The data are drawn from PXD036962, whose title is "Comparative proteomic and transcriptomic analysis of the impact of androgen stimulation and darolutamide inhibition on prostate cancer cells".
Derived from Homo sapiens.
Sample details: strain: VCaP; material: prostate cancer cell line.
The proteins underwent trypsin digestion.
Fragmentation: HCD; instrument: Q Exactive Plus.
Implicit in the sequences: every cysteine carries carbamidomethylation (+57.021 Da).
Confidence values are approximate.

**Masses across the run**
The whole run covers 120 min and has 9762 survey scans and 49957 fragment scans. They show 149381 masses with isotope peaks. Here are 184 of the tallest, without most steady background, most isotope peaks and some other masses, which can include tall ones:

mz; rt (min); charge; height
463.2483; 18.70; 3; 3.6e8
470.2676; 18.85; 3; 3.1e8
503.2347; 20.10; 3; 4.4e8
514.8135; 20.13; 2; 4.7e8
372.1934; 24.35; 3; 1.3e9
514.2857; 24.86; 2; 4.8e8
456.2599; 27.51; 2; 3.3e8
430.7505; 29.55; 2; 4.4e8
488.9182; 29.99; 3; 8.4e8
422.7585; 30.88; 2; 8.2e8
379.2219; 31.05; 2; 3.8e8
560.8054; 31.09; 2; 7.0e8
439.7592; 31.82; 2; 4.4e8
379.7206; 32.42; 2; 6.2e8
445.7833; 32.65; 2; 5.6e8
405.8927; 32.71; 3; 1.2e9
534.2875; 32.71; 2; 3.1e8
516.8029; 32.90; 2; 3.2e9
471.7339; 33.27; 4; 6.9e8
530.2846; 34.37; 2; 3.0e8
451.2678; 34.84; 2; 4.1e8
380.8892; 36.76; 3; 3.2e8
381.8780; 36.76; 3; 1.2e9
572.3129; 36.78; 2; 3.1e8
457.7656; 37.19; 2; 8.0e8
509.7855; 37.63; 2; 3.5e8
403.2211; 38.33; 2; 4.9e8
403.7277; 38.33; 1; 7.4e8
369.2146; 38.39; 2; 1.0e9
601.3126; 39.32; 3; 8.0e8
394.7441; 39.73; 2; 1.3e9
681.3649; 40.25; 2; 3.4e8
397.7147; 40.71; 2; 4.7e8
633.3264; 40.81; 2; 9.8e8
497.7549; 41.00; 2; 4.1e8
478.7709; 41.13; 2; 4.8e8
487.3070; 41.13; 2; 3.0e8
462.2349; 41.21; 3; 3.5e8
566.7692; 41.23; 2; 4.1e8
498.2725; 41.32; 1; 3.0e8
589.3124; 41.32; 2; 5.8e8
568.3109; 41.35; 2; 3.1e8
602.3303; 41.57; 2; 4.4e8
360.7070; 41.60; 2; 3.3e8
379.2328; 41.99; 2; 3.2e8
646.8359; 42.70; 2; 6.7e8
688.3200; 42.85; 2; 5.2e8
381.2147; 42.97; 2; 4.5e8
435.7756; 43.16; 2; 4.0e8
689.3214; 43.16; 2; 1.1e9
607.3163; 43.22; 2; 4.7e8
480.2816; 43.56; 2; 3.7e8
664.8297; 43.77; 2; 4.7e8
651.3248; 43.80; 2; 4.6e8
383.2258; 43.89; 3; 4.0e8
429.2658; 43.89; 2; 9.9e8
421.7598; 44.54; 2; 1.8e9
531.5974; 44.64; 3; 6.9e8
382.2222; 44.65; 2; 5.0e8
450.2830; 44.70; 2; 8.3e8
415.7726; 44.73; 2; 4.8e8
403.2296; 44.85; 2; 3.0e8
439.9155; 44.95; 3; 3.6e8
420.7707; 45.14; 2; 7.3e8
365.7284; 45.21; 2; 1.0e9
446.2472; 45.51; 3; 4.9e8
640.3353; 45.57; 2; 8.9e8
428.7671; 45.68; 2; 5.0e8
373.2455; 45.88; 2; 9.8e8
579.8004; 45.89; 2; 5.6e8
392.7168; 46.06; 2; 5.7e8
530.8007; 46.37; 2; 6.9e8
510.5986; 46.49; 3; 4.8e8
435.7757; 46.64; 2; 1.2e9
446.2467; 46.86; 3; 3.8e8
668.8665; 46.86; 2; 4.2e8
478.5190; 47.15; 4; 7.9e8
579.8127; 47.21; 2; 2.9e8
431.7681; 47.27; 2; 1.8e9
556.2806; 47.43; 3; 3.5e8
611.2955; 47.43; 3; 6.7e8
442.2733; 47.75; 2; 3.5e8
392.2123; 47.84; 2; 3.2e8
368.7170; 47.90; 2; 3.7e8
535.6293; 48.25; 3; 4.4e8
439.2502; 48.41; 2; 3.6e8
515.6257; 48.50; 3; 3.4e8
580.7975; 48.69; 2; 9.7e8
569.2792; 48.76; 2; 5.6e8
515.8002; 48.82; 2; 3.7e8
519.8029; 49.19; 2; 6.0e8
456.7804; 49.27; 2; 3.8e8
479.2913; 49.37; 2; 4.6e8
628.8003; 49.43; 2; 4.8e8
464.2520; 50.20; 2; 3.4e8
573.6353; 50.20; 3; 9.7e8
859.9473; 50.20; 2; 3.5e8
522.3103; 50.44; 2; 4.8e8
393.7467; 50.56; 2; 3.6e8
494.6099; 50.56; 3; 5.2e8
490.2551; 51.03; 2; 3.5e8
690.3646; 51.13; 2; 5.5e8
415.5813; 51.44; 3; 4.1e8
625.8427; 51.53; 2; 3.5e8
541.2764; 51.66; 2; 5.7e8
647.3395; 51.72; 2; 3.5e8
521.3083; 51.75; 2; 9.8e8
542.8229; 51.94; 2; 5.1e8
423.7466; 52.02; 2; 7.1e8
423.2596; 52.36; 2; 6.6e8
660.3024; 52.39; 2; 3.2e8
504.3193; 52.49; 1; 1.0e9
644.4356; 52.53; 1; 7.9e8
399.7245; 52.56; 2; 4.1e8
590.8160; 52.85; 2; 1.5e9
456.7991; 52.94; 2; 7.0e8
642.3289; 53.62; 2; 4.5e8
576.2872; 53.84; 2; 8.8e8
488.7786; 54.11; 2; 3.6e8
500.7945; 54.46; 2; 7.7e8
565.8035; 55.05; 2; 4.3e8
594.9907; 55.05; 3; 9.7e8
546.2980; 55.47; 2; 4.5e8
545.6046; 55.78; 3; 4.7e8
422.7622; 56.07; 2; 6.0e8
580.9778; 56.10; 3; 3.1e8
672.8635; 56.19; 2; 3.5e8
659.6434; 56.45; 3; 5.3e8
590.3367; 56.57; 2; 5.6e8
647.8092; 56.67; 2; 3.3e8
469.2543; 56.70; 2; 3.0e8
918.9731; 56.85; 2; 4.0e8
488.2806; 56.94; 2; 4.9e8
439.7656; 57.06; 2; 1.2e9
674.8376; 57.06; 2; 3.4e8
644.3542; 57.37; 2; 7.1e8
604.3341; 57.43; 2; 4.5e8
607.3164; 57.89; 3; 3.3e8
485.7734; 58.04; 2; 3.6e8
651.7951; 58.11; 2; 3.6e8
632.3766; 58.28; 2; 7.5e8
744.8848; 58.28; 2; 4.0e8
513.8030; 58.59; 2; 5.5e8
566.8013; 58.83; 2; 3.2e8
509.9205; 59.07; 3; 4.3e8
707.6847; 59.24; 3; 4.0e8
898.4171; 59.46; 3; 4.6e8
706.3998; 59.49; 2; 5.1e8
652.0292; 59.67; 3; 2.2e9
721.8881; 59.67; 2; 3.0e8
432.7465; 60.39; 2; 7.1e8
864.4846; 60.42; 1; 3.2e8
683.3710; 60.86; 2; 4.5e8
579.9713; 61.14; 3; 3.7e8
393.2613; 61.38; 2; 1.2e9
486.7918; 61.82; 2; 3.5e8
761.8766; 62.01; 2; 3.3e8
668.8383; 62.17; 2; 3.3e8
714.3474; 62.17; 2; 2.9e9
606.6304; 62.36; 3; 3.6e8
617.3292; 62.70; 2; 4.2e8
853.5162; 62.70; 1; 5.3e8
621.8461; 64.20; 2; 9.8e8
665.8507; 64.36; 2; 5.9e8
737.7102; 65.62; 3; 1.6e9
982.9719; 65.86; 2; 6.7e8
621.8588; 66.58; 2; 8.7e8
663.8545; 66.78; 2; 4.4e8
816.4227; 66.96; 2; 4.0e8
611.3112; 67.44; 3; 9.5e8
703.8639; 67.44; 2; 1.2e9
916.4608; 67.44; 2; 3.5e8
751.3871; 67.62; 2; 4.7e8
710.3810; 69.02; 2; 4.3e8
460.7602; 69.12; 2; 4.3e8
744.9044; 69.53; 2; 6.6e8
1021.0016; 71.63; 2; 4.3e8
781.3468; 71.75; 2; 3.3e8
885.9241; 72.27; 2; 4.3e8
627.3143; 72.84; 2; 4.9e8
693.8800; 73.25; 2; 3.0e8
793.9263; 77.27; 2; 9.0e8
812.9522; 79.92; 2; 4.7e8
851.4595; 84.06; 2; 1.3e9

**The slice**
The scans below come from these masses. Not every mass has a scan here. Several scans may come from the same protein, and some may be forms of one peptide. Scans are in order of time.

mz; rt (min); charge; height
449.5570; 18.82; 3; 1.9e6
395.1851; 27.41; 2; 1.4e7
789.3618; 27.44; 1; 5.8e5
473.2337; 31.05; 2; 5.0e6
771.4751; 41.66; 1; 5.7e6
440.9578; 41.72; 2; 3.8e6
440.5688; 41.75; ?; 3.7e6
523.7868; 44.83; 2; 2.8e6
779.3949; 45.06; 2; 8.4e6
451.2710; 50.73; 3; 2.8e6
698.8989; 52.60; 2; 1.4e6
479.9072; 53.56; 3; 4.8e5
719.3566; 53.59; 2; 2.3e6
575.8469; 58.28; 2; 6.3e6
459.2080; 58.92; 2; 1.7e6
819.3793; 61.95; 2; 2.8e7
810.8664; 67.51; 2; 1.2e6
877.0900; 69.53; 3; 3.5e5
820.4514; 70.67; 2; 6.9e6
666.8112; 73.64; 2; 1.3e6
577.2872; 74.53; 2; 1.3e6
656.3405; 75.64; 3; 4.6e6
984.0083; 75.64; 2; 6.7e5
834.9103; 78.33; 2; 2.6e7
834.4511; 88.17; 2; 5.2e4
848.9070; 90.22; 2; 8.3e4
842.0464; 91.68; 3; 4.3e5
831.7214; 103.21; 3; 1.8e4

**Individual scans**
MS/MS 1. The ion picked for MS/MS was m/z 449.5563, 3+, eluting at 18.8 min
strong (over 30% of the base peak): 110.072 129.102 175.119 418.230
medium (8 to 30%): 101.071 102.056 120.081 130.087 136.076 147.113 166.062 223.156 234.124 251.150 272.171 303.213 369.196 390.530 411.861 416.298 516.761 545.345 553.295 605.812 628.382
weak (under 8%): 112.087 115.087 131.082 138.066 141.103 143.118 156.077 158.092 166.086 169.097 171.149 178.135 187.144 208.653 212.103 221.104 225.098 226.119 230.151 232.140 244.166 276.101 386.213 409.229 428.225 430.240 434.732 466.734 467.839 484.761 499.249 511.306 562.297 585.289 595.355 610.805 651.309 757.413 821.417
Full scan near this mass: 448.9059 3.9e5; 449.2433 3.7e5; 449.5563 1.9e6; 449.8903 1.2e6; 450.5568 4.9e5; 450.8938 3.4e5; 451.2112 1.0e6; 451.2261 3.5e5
Peaks accounted for: {"175.119": "y1", "303.213": "y2", "416.298": "y3", "208.653": "y3(2+)", "545.345": "y4", "821.417": "y6", "411.861": "y9(3+)", "251.150": "b2", "158.092": "y1-NH3", "628.382": "y5-CH4SO", "223.156": "a2", "428.225": "precursor-CH4SO(3+)", "101.071": "Q immonium", "102.056": "E immonium", "110.072": "H immonium", "112.087": "R-NH3 immonium"}
Putative peptide: IHM(ox)QEM(ox)ELKR [firm, 99%]
From: RalBP1-associated Eps domain-containing protein 1 (REPS1, Q96D71)

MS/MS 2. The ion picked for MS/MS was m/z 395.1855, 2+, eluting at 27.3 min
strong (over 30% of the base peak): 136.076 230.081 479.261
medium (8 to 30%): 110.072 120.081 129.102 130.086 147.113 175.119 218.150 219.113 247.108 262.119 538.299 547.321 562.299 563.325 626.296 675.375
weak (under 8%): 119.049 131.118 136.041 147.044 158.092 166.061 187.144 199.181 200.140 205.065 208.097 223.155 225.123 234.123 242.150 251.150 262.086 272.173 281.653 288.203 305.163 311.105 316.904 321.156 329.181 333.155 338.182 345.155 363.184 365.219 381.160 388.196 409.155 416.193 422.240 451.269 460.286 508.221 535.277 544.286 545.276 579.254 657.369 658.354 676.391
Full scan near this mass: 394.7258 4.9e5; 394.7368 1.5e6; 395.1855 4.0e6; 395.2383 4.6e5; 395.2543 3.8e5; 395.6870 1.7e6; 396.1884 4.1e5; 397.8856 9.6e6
Peaks accounted for: {"147.113": "y1", "218.150": "y2", "365.219": "y3", "422.240": "y4", "479.261": "y5", "626.296": "y6", "311.105": "b2", "129.102": "y1-H2O", "130.086": "y1-NH3", "200.140": "y2-H2O", "562.299": "y6-CH4SO", "247.108": "b2-CH4SO", "508.221": "b5-CH4SO", "579.254": "b6-CH4SO", "363.184": "precursor-CH4SO(2+)", "262.086": "M(ox)GG internal", "262.119": "GGF internal", "333.155": "GGFA internal", "409.155": "M(ox)GGF internal", "120.081": "F immonium", "136.076": "Y immonium"}
Putative peptide: YM(ox)GGFAK [firm, 99%]
From: NADH dehydrogenase [ubiquinone] 1 beta subcomplex subunit 3 (NDUFB3, O43676)
Probably co-isolated: IQSTALR (2+, m/z 394.74): y1 175.119, b2 242.150, y2 288.203, b3 329.181, y4 460.286, y5 547.321, y6 675.375

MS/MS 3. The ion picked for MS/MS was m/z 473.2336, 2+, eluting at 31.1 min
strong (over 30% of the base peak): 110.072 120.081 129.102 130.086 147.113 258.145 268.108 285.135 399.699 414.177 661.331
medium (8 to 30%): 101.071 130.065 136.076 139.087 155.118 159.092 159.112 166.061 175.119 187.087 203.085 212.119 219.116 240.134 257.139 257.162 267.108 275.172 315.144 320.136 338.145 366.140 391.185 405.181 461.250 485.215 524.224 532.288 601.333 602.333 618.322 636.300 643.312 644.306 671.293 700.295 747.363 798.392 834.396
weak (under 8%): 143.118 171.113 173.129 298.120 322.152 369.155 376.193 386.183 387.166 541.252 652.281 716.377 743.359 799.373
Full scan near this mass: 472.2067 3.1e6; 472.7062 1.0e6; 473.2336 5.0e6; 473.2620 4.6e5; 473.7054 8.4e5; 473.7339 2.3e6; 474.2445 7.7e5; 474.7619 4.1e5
Peaks accounted for: {"147.113": "y1", "275.172": "y2", "461.250": "y3", "532.288": "y4", "661.331": "y5", "798.392": "y6", "399.699": "y6(2+)", "285.135": "b2", "414.177": "b3", "485.215": "b4", "671.293": "b5", "129.102": "y1-H2O", "130.086": "y1-NH3", "257.162": "y2-H2O", "258.145": "y2-NH3", "644.306": "y5-NH3", "391.185": "y6-NH3(2+)", "257.139": "a2", "386.183": "a3", "267.108": "HE internal", "315.144": "WQ internal", "320.136": "HEA-H2O internal", "338.145": "HEA internal", "369.155": "EAW-H2O internal", "387.166": "EAW internal", "524.224": "HEAW internal", "101.071": "Q immonium", "110.072": "H immonium", "120.081": "F immonium", "159.092": "W immonium"}
Putative peptide: FHEAWQK [firm, 99%]
From: CTP synthase 2 (CTPS2, Q9NRF8)

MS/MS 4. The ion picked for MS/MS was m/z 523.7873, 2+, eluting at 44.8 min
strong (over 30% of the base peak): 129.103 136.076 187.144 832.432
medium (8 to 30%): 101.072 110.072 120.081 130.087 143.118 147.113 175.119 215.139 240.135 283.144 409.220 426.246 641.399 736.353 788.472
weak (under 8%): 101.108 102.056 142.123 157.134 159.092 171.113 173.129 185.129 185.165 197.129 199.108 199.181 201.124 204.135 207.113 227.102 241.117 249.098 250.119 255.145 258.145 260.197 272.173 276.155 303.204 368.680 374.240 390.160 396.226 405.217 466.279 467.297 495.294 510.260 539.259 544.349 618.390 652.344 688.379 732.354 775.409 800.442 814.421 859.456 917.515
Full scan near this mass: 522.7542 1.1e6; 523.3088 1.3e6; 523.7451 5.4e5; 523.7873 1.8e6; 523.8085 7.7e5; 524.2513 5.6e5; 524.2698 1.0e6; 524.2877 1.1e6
Peaks accounted for: {"175.119": "y1", "272.173": "y2", "426.246": "y4", "688.379": "y6", "832.432": "y8", "215.139": "b2", "255.145": "y2-NH3", "409.220": "y4-NH3", "814.421": "y8-H2O", "197.129": "b2-H2O", "187.144": "a2", "143.118": "IG-CO internal", "171.113": "IG internal", "240.135": "IGS-H2O internal", "258.145": "IGS internal", "136.076": "Y immonium"}
Putative peptide: TIGSYVPGPR [firm, 99%]
From: SH3 and multiple ankyrin repeat domains protein 2 (SHANK2, Q9UPX8)

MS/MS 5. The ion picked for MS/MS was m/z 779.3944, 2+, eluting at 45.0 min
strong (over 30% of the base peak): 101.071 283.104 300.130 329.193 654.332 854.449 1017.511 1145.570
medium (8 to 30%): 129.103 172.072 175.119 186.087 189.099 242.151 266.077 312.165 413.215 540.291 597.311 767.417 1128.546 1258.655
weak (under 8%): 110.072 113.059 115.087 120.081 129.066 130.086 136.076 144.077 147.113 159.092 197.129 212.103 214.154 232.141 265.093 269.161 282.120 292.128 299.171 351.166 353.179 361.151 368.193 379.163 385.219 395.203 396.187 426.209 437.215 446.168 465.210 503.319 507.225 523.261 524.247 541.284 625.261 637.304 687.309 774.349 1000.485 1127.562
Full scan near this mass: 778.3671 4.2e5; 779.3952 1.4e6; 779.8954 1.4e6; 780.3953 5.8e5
Peaks accounted for: {"175.119": "y1", "232.141": "y2", "329.193": "y3", "540.291": "y5", "597.311": "y6", "654.332": "y7", "767.417": "y8", "854.449": "y9", "1017.511": "y10", "1145.570": "y11", "1258.655": "y12", "172.072": "b2", "300.130": "b3", "413.215": "b4", "312.165": "y3-NH3", "426.209": "y4-NH3", "637.304": "y7-NH3", "1127.562": "y11-H2O", "1128.546": "y11-NH3", "282.120": "b3-H2O", "283.104": "b3-NH3", "395.203": "b4-H2O", "396.187": "b4-NH3", "523.261": "b5-H2O", "524.247": "b5-NH3", "687.309": "b6-NH3", "774.349": "b7-NH3", "1000.485": "b10-H2O", "144.077": "a2", "385.219": "a4", "186.087": "GQ internal", "212.103": "PN internal", "214.154": "QI-CO internal", "242.151": "QI internal", "292.128": "QY internal", "299.171": "GQI internal", "361.151": "QYS-H2O internal", "379.163": "QYS internal", "101.071": "Q immonium", "136.076": "Y immonium"}
Putative peptide: NGQIQYSIGGPNPGR [firm, 99%]
From: NHL repeat-containing protein 2 (NHLRC2, Q8NBF2)

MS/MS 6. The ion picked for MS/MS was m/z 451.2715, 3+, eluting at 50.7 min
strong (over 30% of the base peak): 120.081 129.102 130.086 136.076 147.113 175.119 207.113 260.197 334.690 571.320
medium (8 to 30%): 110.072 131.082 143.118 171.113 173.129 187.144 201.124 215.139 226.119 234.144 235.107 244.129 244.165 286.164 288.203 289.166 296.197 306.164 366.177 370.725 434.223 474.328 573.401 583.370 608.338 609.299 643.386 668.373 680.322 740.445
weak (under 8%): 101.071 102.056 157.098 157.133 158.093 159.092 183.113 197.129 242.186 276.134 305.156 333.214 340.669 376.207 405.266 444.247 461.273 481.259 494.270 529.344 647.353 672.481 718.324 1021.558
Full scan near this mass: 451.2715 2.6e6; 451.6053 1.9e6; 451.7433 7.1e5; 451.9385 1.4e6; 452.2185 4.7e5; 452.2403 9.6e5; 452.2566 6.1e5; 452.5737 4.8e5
Peaks accounted for: {"147.113": "y1", "260.197": "y2", "187.144": "y3(2+)", "474.328": "y4", "573.401": "y5", "405.266": "y7(2+)", "583.370": "y10(2+)", "340.669": "b6(2+)", "129.102": "y1-H2O", "130.086": "y1-NH3", "242.186": "y2-H2O", "481.259": "b9-H2O(2+)", "366.177": "LDH internal", "494.270": "KLDH internal", "110.072": "H immonium"}
Putative peptide: AN(deam)KLDHVVTIIK [firm, 98%]
From: Protein arginine N-methyltransferase 1 (PRMT1, Q99873)

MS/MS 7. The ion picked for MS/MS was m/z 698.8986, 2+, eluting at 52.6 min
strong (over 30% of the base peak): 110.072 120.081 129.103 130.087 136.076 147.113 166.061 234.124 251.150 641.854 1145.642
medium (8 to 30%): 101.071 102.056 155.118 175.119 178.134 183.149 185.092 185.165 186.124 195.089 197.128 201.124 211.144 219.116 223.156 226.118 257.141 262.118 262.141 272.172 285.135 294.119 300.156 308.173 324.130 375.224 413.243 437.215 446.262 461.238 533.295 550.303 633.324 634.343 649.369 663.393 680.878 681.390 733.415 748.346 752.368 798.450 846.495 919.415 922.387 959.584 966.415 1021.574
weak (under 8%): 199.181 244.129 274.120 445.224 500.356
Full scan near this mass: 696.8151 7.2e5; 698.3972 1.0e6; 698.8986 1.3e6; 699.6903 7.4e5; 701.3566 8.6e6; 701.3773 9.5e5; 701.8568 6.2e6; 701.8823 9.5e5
Peaks accounted for: {"147.113": "y1", "262.141": "y2", "375.224": "y3", "446.262": "y4", "533.295": "y5", "634.343": "y6", "733.415": "y7", "846.495": "y8", "959.584": "y9", "1145.642": "y11", "641.854": "y12(2+)", "251.150": "b2", "308.173": "b3", "437.215": "b4", "550.303": "b5", "663.393": "b6", "1021.574": "b10", "129.103": "y1-H2O", "130.087": "y1-NH3", "244.129": "y2-H2O", "223.156": "a2", "195.089": "HG internal", "201.124": "VT internal", "300.156": "GEI internal", "324.130": "HGE internal", "413.243": "GEIL internal", "102.056": "E immonium", "110.072": "H immonium"}
Putative peptide: IHGEILVTSAIDK picked at isotope +1 [firm, 99%]
From: Threonine--tRNA ligase 2, cytoplasmic (TARS3, A2RTX5)

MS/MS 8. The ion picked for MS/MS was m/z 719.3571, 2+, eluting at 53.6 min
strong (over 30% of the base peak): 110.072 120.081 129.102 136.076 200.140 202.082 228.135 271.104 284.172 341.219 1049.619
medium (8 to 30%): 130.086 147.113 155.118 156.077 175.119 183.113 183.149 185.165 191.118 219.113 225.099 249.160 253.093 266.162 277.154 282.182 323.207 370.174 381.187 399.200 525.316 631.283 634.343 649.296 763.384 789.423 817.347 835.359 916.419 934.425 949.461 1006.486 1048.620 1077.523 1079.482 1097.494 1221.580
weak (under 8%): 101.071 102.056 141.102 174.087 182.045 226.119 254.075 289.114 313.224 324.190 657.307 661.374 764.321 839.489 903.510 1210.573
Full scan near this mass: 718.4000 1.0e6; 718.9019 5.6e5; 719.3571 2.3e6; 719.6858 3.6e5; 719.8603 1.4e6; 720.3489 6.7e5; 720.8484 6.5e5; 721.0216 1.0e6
Peaks accounted for: {"147.113": "y1", "284.172": "y2", "399.200": "y3", "649.296": "y5", "764.321": "y6", "835.359": "y7", "934.425": "y8", "1097.494": "y9", "1210.573": "y10", "228.135": "b2", "341.219": "b3", "129.102": "y1-H2O", "130.086": "y1-NH3", "266.162": "y2-H2O", "381.187": "y3-H2O", "631.283": "y5-H2O", "817.347": "y7-H2O", "916.419": "y8-H2O", "1079.482": "y9-H2O", "323.207": "b3-H2O", "324.190": "b3-NH3", "200.140": "a2", "313.224": "a3", "225.099": "N(deam)H-CO internal", "249.160": "LY-CO internal", "253.093": "N(deam)H internal", "277.154": "LY internal", "110.072": "H immonium", "136.076": "Y immonium"}
Putative peptide: NLLYVADSYN(deam)HK [firm, 99%]
From: NHL repeat-containing protein 2 (NHLRC2, Q8NBF2)

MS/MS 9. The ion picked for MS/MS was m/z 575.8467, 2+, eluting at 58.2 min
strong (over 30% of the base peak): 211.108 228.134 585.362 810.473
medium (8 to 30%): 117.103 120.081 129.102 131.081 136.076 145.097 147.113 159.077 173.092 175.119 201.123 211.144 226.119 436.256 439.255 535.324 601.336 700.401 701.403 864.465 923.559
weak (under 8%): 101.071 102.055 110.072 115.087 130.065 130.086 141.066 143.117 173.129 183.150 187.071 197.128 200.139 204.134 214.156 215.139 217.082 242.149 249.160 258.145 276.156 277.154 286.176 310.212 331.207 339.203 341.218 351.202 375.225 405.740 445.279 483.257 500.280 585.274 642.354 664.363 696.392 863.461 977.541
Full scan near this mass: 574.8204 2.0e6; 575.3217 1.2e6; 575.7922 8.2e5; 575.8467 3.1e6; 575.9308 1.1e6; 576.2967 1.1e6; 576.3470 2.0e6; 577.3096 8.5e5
Peaks accounted for: {"147.113": "y1", "276.156": "y2", "375.225": "y3", "585.362": "y5", "810.473": "y7", "405.740": "y7(2+)", "923.559": "y8", "228.134": "b2", "341.218": "b3", "129.102": "y1-H2O", "130.086": "y1-NH3", "258.145": "y2-H2O", "696.392": "y6-NH3", "211.108": "b2-NH3", "200.139": "a2", "183.150": "LP-CO internal", "211.144": "LP internal", "214.156": "QL-CO internal", "226.119": "PQ internal", "242.149": "QL internal", "310.212": "PLV internal", "339.203": "QLP internal", "436.256": "LPQP internal", "439.255": "PLVE internal", "535.324": "PQPLV internal", "664.363": "PQPLVE internal", "101.071": "Q immonium", "102.055": "E immonium"}
Putative peptide: VQLPQPLVEK [firm, 99%]
From: Serine/threonine-protein kinase WNK2 (WNK2, Q9Y3S1)
Probably co-isolated: TALYVTPLDR (2+, m/z 574.82): b2 173.092, y1 175.119, b3 286.176, y4 500.280, y6 700.401, y7 863.461

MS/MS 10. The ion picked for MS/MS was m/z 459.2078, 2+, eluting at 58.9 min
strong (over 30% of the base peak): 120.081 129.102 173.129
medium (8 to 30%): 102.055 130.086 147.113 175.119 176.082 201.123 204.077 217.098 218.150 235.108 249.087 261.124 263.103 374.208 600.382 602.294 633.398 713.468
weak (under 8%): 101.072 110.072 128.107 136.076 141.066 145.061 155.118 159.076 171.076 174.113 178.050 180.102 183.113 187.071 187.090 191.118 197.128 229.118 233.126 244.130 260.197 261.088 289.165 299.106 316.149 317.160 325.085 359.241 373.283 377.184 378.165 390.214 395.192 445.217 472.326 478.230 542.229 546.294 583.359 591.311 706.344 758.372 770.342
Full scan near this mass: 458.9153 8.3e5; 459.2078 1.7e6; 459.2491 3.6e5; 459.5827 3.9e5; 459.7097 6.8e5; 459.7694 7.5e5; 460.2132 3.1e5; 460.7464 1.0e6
Peaks accounted for: no assignments
Putative peptide: unknown

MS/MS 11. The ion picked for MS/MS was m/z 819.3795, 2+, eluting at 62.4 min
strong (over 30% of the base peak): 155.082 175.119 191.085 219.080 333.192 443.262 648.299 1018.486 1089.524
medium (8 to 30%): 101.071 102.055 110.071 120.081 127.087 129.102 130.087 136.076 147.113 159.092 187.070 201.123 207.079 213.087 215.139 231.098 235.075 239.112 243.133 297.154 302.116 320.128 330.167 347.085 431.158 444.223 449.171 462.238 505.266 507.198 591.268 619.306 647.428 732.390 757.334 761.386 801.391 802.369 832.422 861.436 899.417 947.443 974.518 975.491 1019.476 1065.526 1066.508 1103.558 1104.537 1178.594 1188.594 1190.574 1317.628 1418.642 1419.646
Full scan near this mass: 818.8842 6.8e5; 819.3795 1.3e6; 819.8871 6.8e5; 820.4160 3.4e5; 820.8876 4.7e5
Peaks accounted for: {"147.113": "y1", "505.266": "y5", "619.306": "y6", "732.390": "y7", "861.436": "y8", "974.518": "y9", "1103.558": "y10", "235.075": "b2", "129.102": "y1-H2O", "130.087": "y1-NH3", "201.123": "y2-NH3", "330.167": "y3-NH3", "207.079": "a2", "102.055": "E immonium", "159.092": "W immonium"}
Putative peptide: M(ox)SGGWELELNGTEAK [firm, 99%]
From: Complement component 1 Q subcomponent-binding protein, mitochondrial (C1QBP, Q07021)
Probably co-isolated: M(ox)ATEVAADALGEEWK (2+, m/z 818.88): b2 219.080, b3 320.128, y2 333.192, b4 449.171, y3 462.238, y5 648.299, y6 761.386, y7 832.422, y8 947.443, y9 1018.486, y10 1089.524, y11 1188.594, y12 1317.628

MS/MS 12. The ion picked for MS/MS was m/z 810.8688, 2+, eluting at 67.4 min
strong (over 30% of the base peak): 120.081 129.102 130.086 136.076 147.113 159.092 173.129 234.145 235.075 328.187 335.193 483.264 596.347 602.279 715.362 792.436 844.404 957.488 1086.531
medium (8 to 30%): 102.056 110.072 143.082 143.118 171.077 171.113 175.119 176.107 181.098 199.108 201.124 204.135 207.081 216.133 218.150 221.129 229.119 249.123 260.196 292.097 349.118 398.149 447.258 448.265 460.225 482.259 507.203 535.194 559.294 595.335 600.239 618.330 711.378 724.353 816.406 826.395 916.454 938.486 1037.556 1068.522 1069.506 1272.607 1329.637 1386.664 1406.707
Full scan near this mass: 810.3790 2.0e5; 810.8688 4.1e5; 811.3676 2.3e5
Relative to scan 11, the neutral mass is about 17.02 Da lighter. The peaks in common include scan 11's b2 and y1. Moved by the same mass: scan 11's y6 to 602.279, y7 to 715.362, y8 to 844.404, y9 to 957.488, y10 to 1086.531.
Peaks accounted for: {"147.113": "y1", "218.150": "y2", "602.279": "y6", "715.362": "y7", "844.404": "y8", "957.488": "y9", "1086.531": "y10", "1272.607": "y11", "1329.637": "y12", "1386.664": "y13", "235.075": "b2", "292.097": "b3", "349.118": "b4", "535.194": "b5", "129.102": "y1-H2O", "130.086": "y1-NH3", "201.124": "y2-NH3", "826.395": "y8-H2O", "1068.522": "y10-H2O", "1069.506": "y10-NH3", "171.077": "b2-CH4SO", "600.239": "b6-CH4SO", "207.081": "a2", "507.203": "a5", "102.056": "E immonium", "159.092": "W immonium"}
Putative peptide: M(ox)SGGWELELN(-nh3)GTEAK [fair, 70%]
From: Complement component 1 Q subcomponent-binding protein, mitochondrial (C1QBP, Q07021), if the peptide is right

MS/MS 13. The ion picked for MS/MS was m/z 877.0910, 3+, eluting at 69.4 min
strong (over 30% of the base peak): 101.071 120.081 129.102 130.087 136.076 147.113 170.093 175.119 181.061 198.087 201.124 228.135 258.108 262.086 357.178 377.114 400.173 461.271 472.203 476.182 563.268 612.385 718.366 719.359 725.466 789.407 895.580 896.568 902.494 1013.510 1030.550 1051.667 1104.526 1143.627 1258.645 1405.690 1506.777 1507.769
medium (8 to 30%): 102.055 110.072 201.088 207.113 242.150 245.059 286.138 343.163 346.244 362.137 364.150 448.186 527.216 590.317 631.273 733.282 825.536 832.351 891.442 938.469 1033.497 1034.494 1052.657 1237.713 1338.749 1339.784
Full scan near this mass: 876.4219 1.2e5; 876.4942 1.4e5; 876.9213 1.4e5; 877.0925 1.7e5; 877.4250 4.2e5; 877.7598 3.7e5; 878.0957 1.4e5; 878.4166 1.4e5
Peaks accounted for: {"147.113": "y1", "346.244": "y3", "461.271": "y4", "590.317": "y5", "718.366": "y6", "789.407": "y7", "902.494": "y8", "1030.550": "y9", "1143.627": "y10", "1506.777": "y13", "1013.510": "y17(2+)", "262.086": "b2", "377.114": "b3", "476.182": "b4", "733.282": "b6", "832.351": "b7", "129.102": "y1-H2O", "130.087": "y1-NH3", "198.087": "b2-CH4SO", "245.059": "b2-NH3", "448.186": "a4", "343.163": "DVQ internal", "357.178": "VQE internal", "362.137": "M(ox)DV internal", "364.150": "TFD internal", "472.203": "DVQE internal", "527.216": "YTFD internal", "101.071": "Q immonium", "102.055": "E immonium", "120.081": "F immonium", "136.076": "Y immonium", "1507.769": "y13 isotope"}
Putative peptide: NM(ox)DVQEVQYTFDLQLAQEDAKK [firm, 99%]
From: G/T mismatch-specific thymine DNA glycosylase (TDG, Q13569)
Probably co-isolated: FSLDGEAWQGVSEEAK (2+, m/z 876.91): y5 563.268, y7 719.359, y9 1033.497, y10 1104.526

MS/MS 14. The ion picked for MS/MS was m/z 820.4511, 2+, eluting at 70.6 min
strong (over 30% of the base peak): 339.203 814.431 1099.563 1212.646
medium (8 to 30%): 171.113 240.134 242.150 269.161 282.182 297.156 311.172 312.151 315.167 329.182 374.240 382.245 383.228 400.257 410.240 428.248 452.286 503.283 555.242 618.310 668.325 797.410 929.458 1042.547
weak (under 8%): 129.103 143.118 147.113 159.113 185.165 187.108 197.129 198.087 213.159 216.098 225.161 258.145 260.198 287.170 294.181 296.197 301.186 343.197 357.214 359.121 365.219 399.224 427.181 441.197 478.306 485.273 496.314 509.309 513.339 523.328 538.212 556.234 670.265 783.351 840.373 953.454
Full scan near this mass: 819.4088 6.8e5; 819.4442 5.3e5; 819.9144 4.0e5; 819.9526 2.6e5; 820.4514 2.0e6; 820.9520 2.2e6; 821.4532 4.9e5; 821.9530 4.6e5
Peaks accounted for: {"147.113": "y1", "260.198": "y2", "374.240": "y3", "503.283": "y4", "618.310": "y5", "814.431": "y7", "929.458": "y8", "1042.547": "y9", "1099.563": "y10", "1212.646": "y11", "171.113": "b2", "242.150": "b3", "329.182": "b4", "428.248": "b5", "129.103": "y1-H2O", "357.214": "y3-NH3", "485.273": "y4-H2O", "797.410": "y7-NH3", "311.172": "b4-H2O", "410.240": "b5-H2O", "523.328": "b6-H2O", "143.118": "a2", "301.186": "a4", "400.257": "a5", "159.113": "SV-CO internal", "185.165": "VI-CO internal", "187.108": "SV internal", "197.129": "PV internal", "198.087": "GAS-H2O internal", "213.159": "VI internal", "216.098": "GAS internal", "240.134": "ASV-H2O internal", "258.145": "ASV internal", "315.167": "GASV internal", "359.121": "DEN internal", "399.224": "IGID internal", "427.181": "DPVD internal", "441.197": "PVDE internal", "555.242": "PVDEN internal", "668.325": "PVDENI internal"}
Putative peptide: LGASVIGIDPVDENIK [firm, 99%]
From: Ubiquinone biosynthesis O-methyltransferase, mitochondrial (COQ3, Q9NZJ6)

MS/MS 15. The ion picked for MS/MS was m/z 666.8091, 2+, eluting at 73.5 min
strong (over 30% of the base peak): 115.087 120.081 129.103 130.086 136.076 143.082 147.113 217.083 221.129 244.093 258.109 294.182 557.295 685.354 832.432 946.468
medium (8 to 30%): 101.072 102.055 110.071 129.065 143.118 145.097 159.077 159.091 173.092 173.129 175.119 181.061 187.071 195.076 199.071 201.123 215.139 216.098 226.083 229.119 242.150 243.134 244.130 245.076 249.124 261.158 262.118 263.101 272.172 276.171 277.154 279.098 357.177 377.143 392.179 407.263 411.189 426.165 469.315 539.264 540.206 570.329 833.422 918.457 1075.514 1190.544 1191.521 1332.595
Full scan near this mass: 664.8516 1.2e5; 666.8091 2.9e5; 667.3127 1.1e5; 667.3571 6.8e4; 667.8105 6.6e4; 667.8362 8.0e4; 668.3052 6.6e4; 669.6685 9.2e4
Peaks accounted for: {"147.113": "y1", "294.182": "y2", "407.263": "y3", "570.329": "y4", "685.354": "y5", "832.432": "y6", "946.468": "y7", "1075.514": "y8", "1190.544": "y9", "143.082": "b2", "258.109": "b3", "129.103": "y1-H2O", "130.086": "y1-NH3", "276.171": "y2-H2O", "277.154": "y2-NH3", "115.087": "a2", "159.077": "AD-CO internal", "187.071": "AD internal", "216.098": "EN-CO internal", "217.083": "DE-CO internal", "226.083": "EN-H2O internal", "244.093": "EN internal", "245.076": "DE internal", "261.158": "LF internal", "262.118": "NF internal", "263.101": "FD internal", "279.098": "DY internal", "377.143": "NFD internal", "426.165": "FDY internal", "540.206": "NFDY internal", "102.055": "E immonium", "120.081": "F immonium", "136.076": "Y immonium"}
Putative peptide: AADENFDYLFK [firm, 99%]
From: Ras-related protein Rab-19 (RAB19, A4D1S5)

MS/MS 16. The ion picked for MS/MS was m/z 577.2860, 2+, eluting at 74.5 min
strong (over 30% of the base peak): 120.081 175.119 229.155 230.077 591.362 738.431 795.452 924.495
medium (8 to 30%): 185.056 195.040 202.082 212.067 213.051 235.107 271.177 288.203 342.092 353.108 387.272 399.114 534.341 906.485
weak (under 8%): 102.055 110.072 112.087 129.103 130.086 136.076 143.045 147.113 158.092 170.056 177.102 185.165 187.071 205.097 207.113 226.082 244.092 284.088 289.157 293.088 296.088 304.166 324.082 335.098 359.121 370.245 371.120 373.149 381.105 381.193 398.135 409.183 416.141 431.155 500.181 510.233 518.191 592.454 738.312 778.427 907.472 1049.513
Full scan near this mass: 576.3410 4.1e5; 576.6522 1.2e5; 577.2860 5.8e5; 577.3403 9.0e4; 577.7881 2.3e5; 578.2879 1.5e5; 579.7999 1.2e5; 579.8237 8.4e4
Peaks accounted for: {"175.119": "y1", "288.203": "y2", "387.272": "y3", "534.341": "y4", "591.362": "y5", "738.431": "y6", "795.452": "y7", "924.495": "y8", "230.077": "b2", "359.121": "b3", "416.141": "b4", "158.092": "y1-NH3", "271.177": "y2-NH3", "370.245": "y3-NH3", "778.427": "y7-NH3", "906.485": "y8-H2O", "907.472": "y8-NH3", "212.067": "b2-H2O", "213.051": "b2-NH3", "342.092": "b3-NH3", "398.135": "b4-H2O", "399.114": "b4-NH3", "202.082": "a2", "177.102": "GF-CO internal", "187.071": "EG internal", "205.097": "GF internal", "226.082": "NE-H2O internal", "244.092": "NE internal", "304.166": "GFV internal", "102.055": "E immonium", "112.087": "R-NH3 immonium", "120.081": "F immonium"}
Putative peptide: DNEGFGFVLR [firm, 99%]
From: SH3 and multiple ankyrin repeat domains protein 2 (SHANK2, Q9UPX8)

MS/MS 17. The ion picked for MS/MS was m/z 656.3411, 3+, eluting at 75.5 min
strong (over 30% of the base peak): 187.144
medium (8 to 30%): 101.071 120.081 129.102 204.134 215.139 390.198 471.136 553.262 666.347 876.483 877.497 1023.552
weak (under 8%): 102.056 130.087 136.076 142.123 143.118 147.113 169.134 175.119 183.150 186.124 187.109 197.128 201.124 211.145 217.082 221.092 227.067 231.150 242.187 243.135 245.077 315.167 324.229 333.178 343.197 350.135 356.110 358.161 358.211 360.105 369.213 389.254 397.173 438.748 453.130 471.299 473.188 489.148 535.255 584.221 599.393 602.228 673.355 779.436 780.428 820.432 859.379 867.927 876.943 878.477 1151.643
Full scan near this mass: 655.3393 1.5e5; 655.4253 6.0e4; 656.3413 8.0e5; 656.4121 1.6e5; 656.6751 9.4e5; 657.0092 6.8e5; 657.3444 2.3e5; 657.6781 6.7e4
Peaks accounted for: {"147.113": "y1", "204.134": "y2", "333.178": "y3", "390.198": "y4", "553.262": "y5", "666.347": "y6", "779.436": "y7", "876.483": "y8", "438.748": "y8(2+)", "1023.552": "y9", "1151.643": "y10", "876.943": "y15(2+)", "215.139": "b2", "129.102": "y1-H2O", "130.087": "y1-NH3", "186.124": "y2-H2O", "187.109": "y2-NH3", "315.167": "y3-H2O", "535.255": "y5-H2O", "867.927": "y15-H2O(2+)", "197.128": "b2-H2O", "187.144": "a2", "183.150": "PL-CO internal", "211.145": "PL internal", "217.082": "ED-CO internal", "221.092": "YG internal", "227.067": "ED-H2O internal", "242.187": "LK internal", "243.135": "IE internal", "245.077": "ED internal", "324.229": "PLI internal", "350.135": "YGE internal", "358.161": "IED internal", "358.211": "FPL internal", "360.105": "DED internal", "389.254": "LKF internal", "471.299": "FPLI internal", "473.188": "DEDL internal", "489.148": "EDED internal", "673.355": "PLIYGE internal", "102.056": "E immonium", "120.081": "F immonium", "136.076": "Y immonium"}
Putative peptide: TIEDEDLKFPLIYGEGK [firm, 99%]
From: Protein phosphatase 1H (PPM1H, Q9ULR3)

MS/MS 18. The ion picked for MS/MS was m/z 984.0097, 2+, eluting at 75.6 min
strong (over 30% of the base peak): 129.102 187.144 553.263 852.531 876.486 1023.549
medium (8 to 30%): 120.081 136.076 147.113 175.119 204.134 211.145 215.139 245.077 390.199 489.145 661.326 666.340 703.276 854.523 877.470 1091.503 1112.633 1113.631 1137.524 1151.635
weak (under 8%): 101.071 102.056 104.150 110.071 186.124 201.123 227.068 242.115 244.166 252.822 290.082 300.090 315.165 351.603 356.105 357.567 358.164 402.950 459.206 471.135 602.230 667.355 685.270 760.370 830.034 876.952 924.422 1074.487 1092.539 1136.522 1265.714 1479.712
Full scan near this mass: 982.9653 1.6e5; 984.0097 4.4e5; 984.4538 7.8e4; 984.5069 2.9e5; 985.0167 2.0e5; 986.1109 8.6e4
Same neutral mass as scan 17, at another charge and at about the same time. Recurring here: scan 17's y2, y4, y5, y6, y8, y9, y10 and y15(2+).
Peaks accounted for: {"147.113": "y1", "204.134": "y2", "390.199": "y4", "553.263": "y5", "666.340": "y6", "876.486": "y8", "1023.549": "y9", "1151.635": "y10", "876.952": "y15(2+)", "215.139": "b2", "459.206": "b4", "703.276": "b6", "129.102": "y1-H2O", "186.124": "y2-H2O", "315.165": "y3-H2O", "685.270": "b6-H2O", "1074.487": "b9-NH3", "187.144": "a2", "211.145": "PL internal", "227.068": "ED-H2O internal", "245.077": "ED internal", "358.164": "IED internal", "489.145": "EDED internal", "102.056": "E immonium", "120.081": "F immonium", "136.076": "Y immonium"}
Putative peptide: TIEDEDLKFPLIYGEGK [firm, 99%]
From: Protein phosphatase 1H (PPM1H, Q9ULR3)

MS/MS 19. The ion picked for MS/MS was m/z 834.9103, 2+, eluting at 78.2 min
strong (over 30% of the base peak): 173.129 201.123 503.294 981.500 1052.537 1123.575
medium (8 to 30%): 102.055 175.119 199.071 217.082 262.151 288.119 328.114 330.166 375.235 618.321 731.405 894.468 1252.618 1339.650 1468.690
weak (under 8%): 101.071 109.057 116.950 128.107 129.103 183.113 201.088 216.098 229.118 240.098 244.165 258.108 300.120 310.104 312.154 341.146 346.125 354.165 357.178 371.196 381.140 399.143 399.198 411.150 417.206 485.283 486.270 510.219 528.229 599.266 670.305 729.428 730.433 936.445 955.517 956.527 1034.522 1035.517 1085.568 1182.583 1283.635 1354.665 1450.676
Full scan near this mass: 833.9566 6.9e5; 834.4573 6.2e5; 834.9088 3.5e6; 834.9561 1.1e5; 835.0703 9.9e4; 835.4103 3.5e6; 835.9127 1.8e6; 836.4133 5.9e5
Peaks accounted for: {"175.119": "y1", "262.151": "y2", "375.235": "y3", "503.294": "y4", "618.321": "y5", "731.405": "y6", "894.468": "y7", "981.500": "y8", "1052.537": "y9", "1123.575": "y10", "1252.618": "y11", "1339.650": "y12", "1468.690": "y13", "201.123": "b2", "330.166": "b3", "485.283": "y4-H2O", "486.270": "y4-NH3", "1034.522": "y9-H2O", "1035.517": "y9-NH3", "1450.676": "y13-H2O", "183.113": "b2-H2O", "312.154": "b3-H2O", "528.229": "b5-H2O", "599.266": "b6-H2O", "670.305": "b7-H2O", "173.129": "a2", "199.071": "ES-H2O internal", "201.088": "EA internal", "217.082": "ES internal", "229.118": "VE internal", "288.119": "SEA internal", "328.114": "ESE-H2O internal", "346.125": "ESE internal", "357.178": "LDQ internal", "101.071": "Q immonium", "102.055": "E immonium"}
Putative peptide: TVESEAASYLDQISR [firm, 99%]
From: Proteasome activator complex subunit 3 (PSME3, P61289)

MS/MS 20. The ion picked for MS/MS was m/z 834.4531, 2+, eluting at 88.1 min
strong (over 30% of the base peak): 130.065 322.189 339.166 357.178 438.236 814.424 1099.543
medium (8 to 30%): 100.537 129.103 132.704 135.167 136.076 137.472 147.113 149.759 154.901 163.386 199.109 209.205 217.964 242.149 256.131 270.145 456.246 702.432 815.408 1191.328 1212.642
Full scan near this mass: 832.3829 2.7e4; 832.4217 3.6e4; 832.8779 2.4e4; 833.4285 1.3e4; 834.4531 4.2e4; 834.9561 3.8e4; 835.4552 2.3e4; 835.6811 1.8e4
Peaks accounted for: {"147.113": "y1", "814.424": "y7", "1099.543": "y10", "1212.642": "y11", "199.109": "b2", "270.145": "b3", "357.178": "b4", "456.246": "b5", "129.103": "y1-H2O", "339.166": "b4-H2O", "438.236": "b5-H2O", "242.149": "a3"}
Putative peptide: (fo)-LGASVIGIDPVDENIK [tentative, 40%]
From: Ubiquinone biosynthesis O-methyltransferase, mitochondrial (COQ3, Q9NZJ6), if the peptide is right

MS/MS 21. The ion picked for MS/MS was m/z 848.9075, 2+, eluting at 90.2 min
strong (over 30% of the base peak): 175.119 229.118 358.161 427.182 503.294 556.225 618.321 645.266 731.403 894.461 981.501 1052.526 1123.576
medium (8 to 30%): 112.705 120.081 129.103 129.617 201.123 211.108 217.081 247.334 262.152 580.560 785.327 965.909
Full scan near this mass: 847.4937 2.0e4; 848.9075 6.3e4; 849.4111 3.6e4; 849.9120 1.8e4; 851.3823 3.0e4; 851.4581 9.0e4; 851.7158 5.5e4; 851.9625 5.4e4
Against scan 19, this peptide measures about 27.99 Da heavier. Recurring here: that scan's y2, y4, y5, y6, y7, y8, y9 and y10. Shifted by that mass: scan 19's b2 to 229.118, b3 to 358.161.
Peaks accounted for: {"175.119": "y1", "262.152": "y2", "503.294": "y4", "618.321": "y5", "731.403": "y6", "894.461": "y7", "981.501": "y8", "1052.526": "y9", "1123.576": "y10", "229.118": "b2", "358.161": "b3", "645.266": "b6", "211.108": "b2-H2O", "427.182": "b4-H2O", "556.225": "b5-H2O", "785.327": "b8-H2O", "201.123": "a2", "217.081": "ES internal"}
Putative peptide: (fo)-TVESEAASYLDQISR [good, 90%]
From: Proteasome activator complex subunit 3 (PSME3, P61289)

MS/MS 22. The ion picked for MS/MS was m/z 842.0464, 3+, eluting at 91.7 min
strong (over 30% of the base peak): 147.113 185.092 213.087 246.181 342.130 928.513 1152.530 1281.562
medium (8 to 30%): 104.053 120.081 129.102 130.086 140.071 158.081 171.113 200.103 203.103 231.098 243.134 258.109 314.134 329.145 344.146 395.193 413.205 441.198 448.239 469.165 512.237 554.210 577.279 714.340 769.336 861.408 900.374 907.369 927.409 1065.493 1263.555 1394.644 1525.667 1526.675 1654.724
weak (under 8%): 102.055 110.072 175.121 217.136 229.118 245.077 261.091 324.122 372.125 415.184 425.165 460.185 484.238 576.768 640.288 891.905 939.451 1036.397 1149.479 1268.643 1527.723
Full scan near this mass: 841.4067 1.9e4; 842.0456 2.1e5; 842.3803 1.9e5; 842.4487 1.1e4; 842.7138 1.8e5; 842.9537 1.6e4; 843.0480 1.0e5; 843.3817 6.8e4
Peaks accounted for: {"147.113": "y1", "246.181": "y2", "448.239": "y4", "577.279": "y5", "714.340": "y6", "861.408": "y7", "1065.493": "y9", "1152.530": "y10", "576.768": "y10(2+)", "1281.562": "y11", "1394.644": "y12", "1654.724": "y14", "891.905": "y15(2+)", "927.409": "y16(2+)", "231.098": "b2", "129.102": "y1-H2O", "130.086": "y1-NH3", "1263.555": "y11-H2O", "213.087": "b2-H2O", "425.165": "b4-H2O", "554.210": "b5-H2O", "102.055": "a1", "203.103": "a2", "171.113": "VA internal", "200.103": "AQ internal", "229.118": "EV internal", "243.134": "IE internal", "245.077": "DE internal", "258.109": "QE internal", "261.091": "EM internal", "314.134": "TPD internal", "329.145": "AQE internal", "342.130": "PDE internal", "344.146": "DEV internal", "415.184": "DEVA internal", "441.198": "PDEV internal", "460.185": "AQEM internal", "469.165": "HESD internal", "512.237": "PDEVA internal", "640.288": "PDEVAQ internal", "104.053": "M immonium", "110.072": "H immonium", "120.081": "F immonium"}
Putative peptide: ETPDEVAQEMIESGFFHESDVK [firm, 99%]
From: Serine/threonine-protein kinase WNK2 (WNK2, Q9Y3S1)

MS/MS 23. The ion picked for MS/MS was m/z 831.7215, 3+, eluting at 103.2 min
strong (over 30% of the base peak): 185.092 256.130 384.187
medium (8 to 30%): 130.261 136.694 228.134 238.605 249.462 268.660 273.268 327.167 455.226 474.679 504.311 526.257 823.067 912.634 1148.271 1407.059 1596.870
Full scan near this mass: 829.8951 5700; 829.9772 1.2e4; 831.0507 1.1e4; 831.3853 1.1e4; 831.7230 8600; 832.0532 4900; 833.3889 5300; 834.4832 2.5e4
Peaks accounted for: no assignments
Putative peptide: no confident match

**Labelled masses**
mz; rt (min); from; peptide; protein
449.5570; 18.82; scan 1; IHM(ox)QEM(ox)ELKR; REPS1
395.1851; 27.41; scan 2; YM(ox)GGFAK; NDUFB3
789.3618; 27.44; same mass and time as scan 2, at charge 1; YM(ox)GGFAK; NDUFB3
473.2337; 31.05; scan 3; FHEAWQK; CTPS2
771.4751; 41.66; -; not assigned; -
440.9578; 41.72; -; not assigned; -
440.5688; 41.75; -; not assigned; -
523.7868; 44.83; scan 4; TIGSYVPGPR; SHANK2
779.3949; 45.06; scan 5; NGQIQYSIGGPNPGR; NHLRC2
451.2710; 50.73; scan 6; AN(deam)KLDHVVTIIK; PRMT1
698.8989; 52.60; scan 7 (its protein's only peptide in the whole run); IHGEILVTSAIDK picked at isotope +1; TARS3 (rests on one peptide)
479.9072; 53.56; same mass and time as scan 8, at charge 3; NLLYVADSYN(deam)HK; NHLRC2
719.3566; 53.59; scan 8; NLLYVADSYN(deam)HK; NHLRC2
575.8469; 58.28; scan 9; VQLPQPLVEK; WNK2
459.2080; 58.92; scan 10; not assigned; -
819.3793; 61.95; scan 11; M(ox)SGGWELELNGTEAK; C1QBP
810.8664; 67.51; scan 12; M(ox)SGGWELELN(-nh3)GTEAK (uncertain); C1QBP, if the peptide is right
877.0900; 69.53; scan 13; NM(ox)DVQEVQYTFDLQLAQEDAKK; TDG
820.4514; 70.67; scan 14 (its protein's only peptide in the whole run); LGASVIGIDPVDENIK; COQ3 (rests on one peptide)
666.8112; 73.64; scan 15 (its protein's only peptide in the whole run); AADENFDYLFK; RAB19 (rests on one peptide)
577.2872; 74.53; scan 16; DNEGFGFVLR; SHANK2
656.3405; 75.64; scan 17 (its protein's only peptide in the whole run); TIEDEDLKFPLIYGEGK; PPM1H (rests on one peptide)
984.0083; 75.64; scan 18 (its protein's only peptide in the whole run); TIEDEDLKFPLIYGEGK; PPM1H (rests on one peptide)
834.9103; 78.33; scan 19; TVESEAASYLDQISR; PSME3
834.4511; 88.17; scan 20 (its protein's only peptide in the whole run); (fo)-LGASVIGIDPVDENIK (only a guess); COQ3, if the peptide is right (rests on one peptide)
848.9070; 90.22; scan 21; (fo)-TVESEAASYLDQISR; PSME3
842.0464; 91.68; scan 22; ETPDEVAQEMIESGFFHESDVK; WNK2
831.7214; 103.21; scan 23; not assigned; -

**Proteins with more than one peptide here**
- Scans 4 and 16: 2 peptides of SH3 and multiple ankyrin repeat domains protein 2 (SHANK2, Q9UPX8). These scans cover residues 463-472 and 633-642 of its 1849 residues.
- Scans 5 and 8: 2 peptides of NHL repeat-containing protein 2 (NHLRC2, Q8NBF2). These scans cover residues 254-268 and 487-498 of its 726 residues.
- Scans 9 and 22: 2 peptides of Serine/threonine-protein kinase WNK2 (WNK2, Q9Y3S1). These scans cover residues 505-526 and 1653-1662 of its 2297 residues.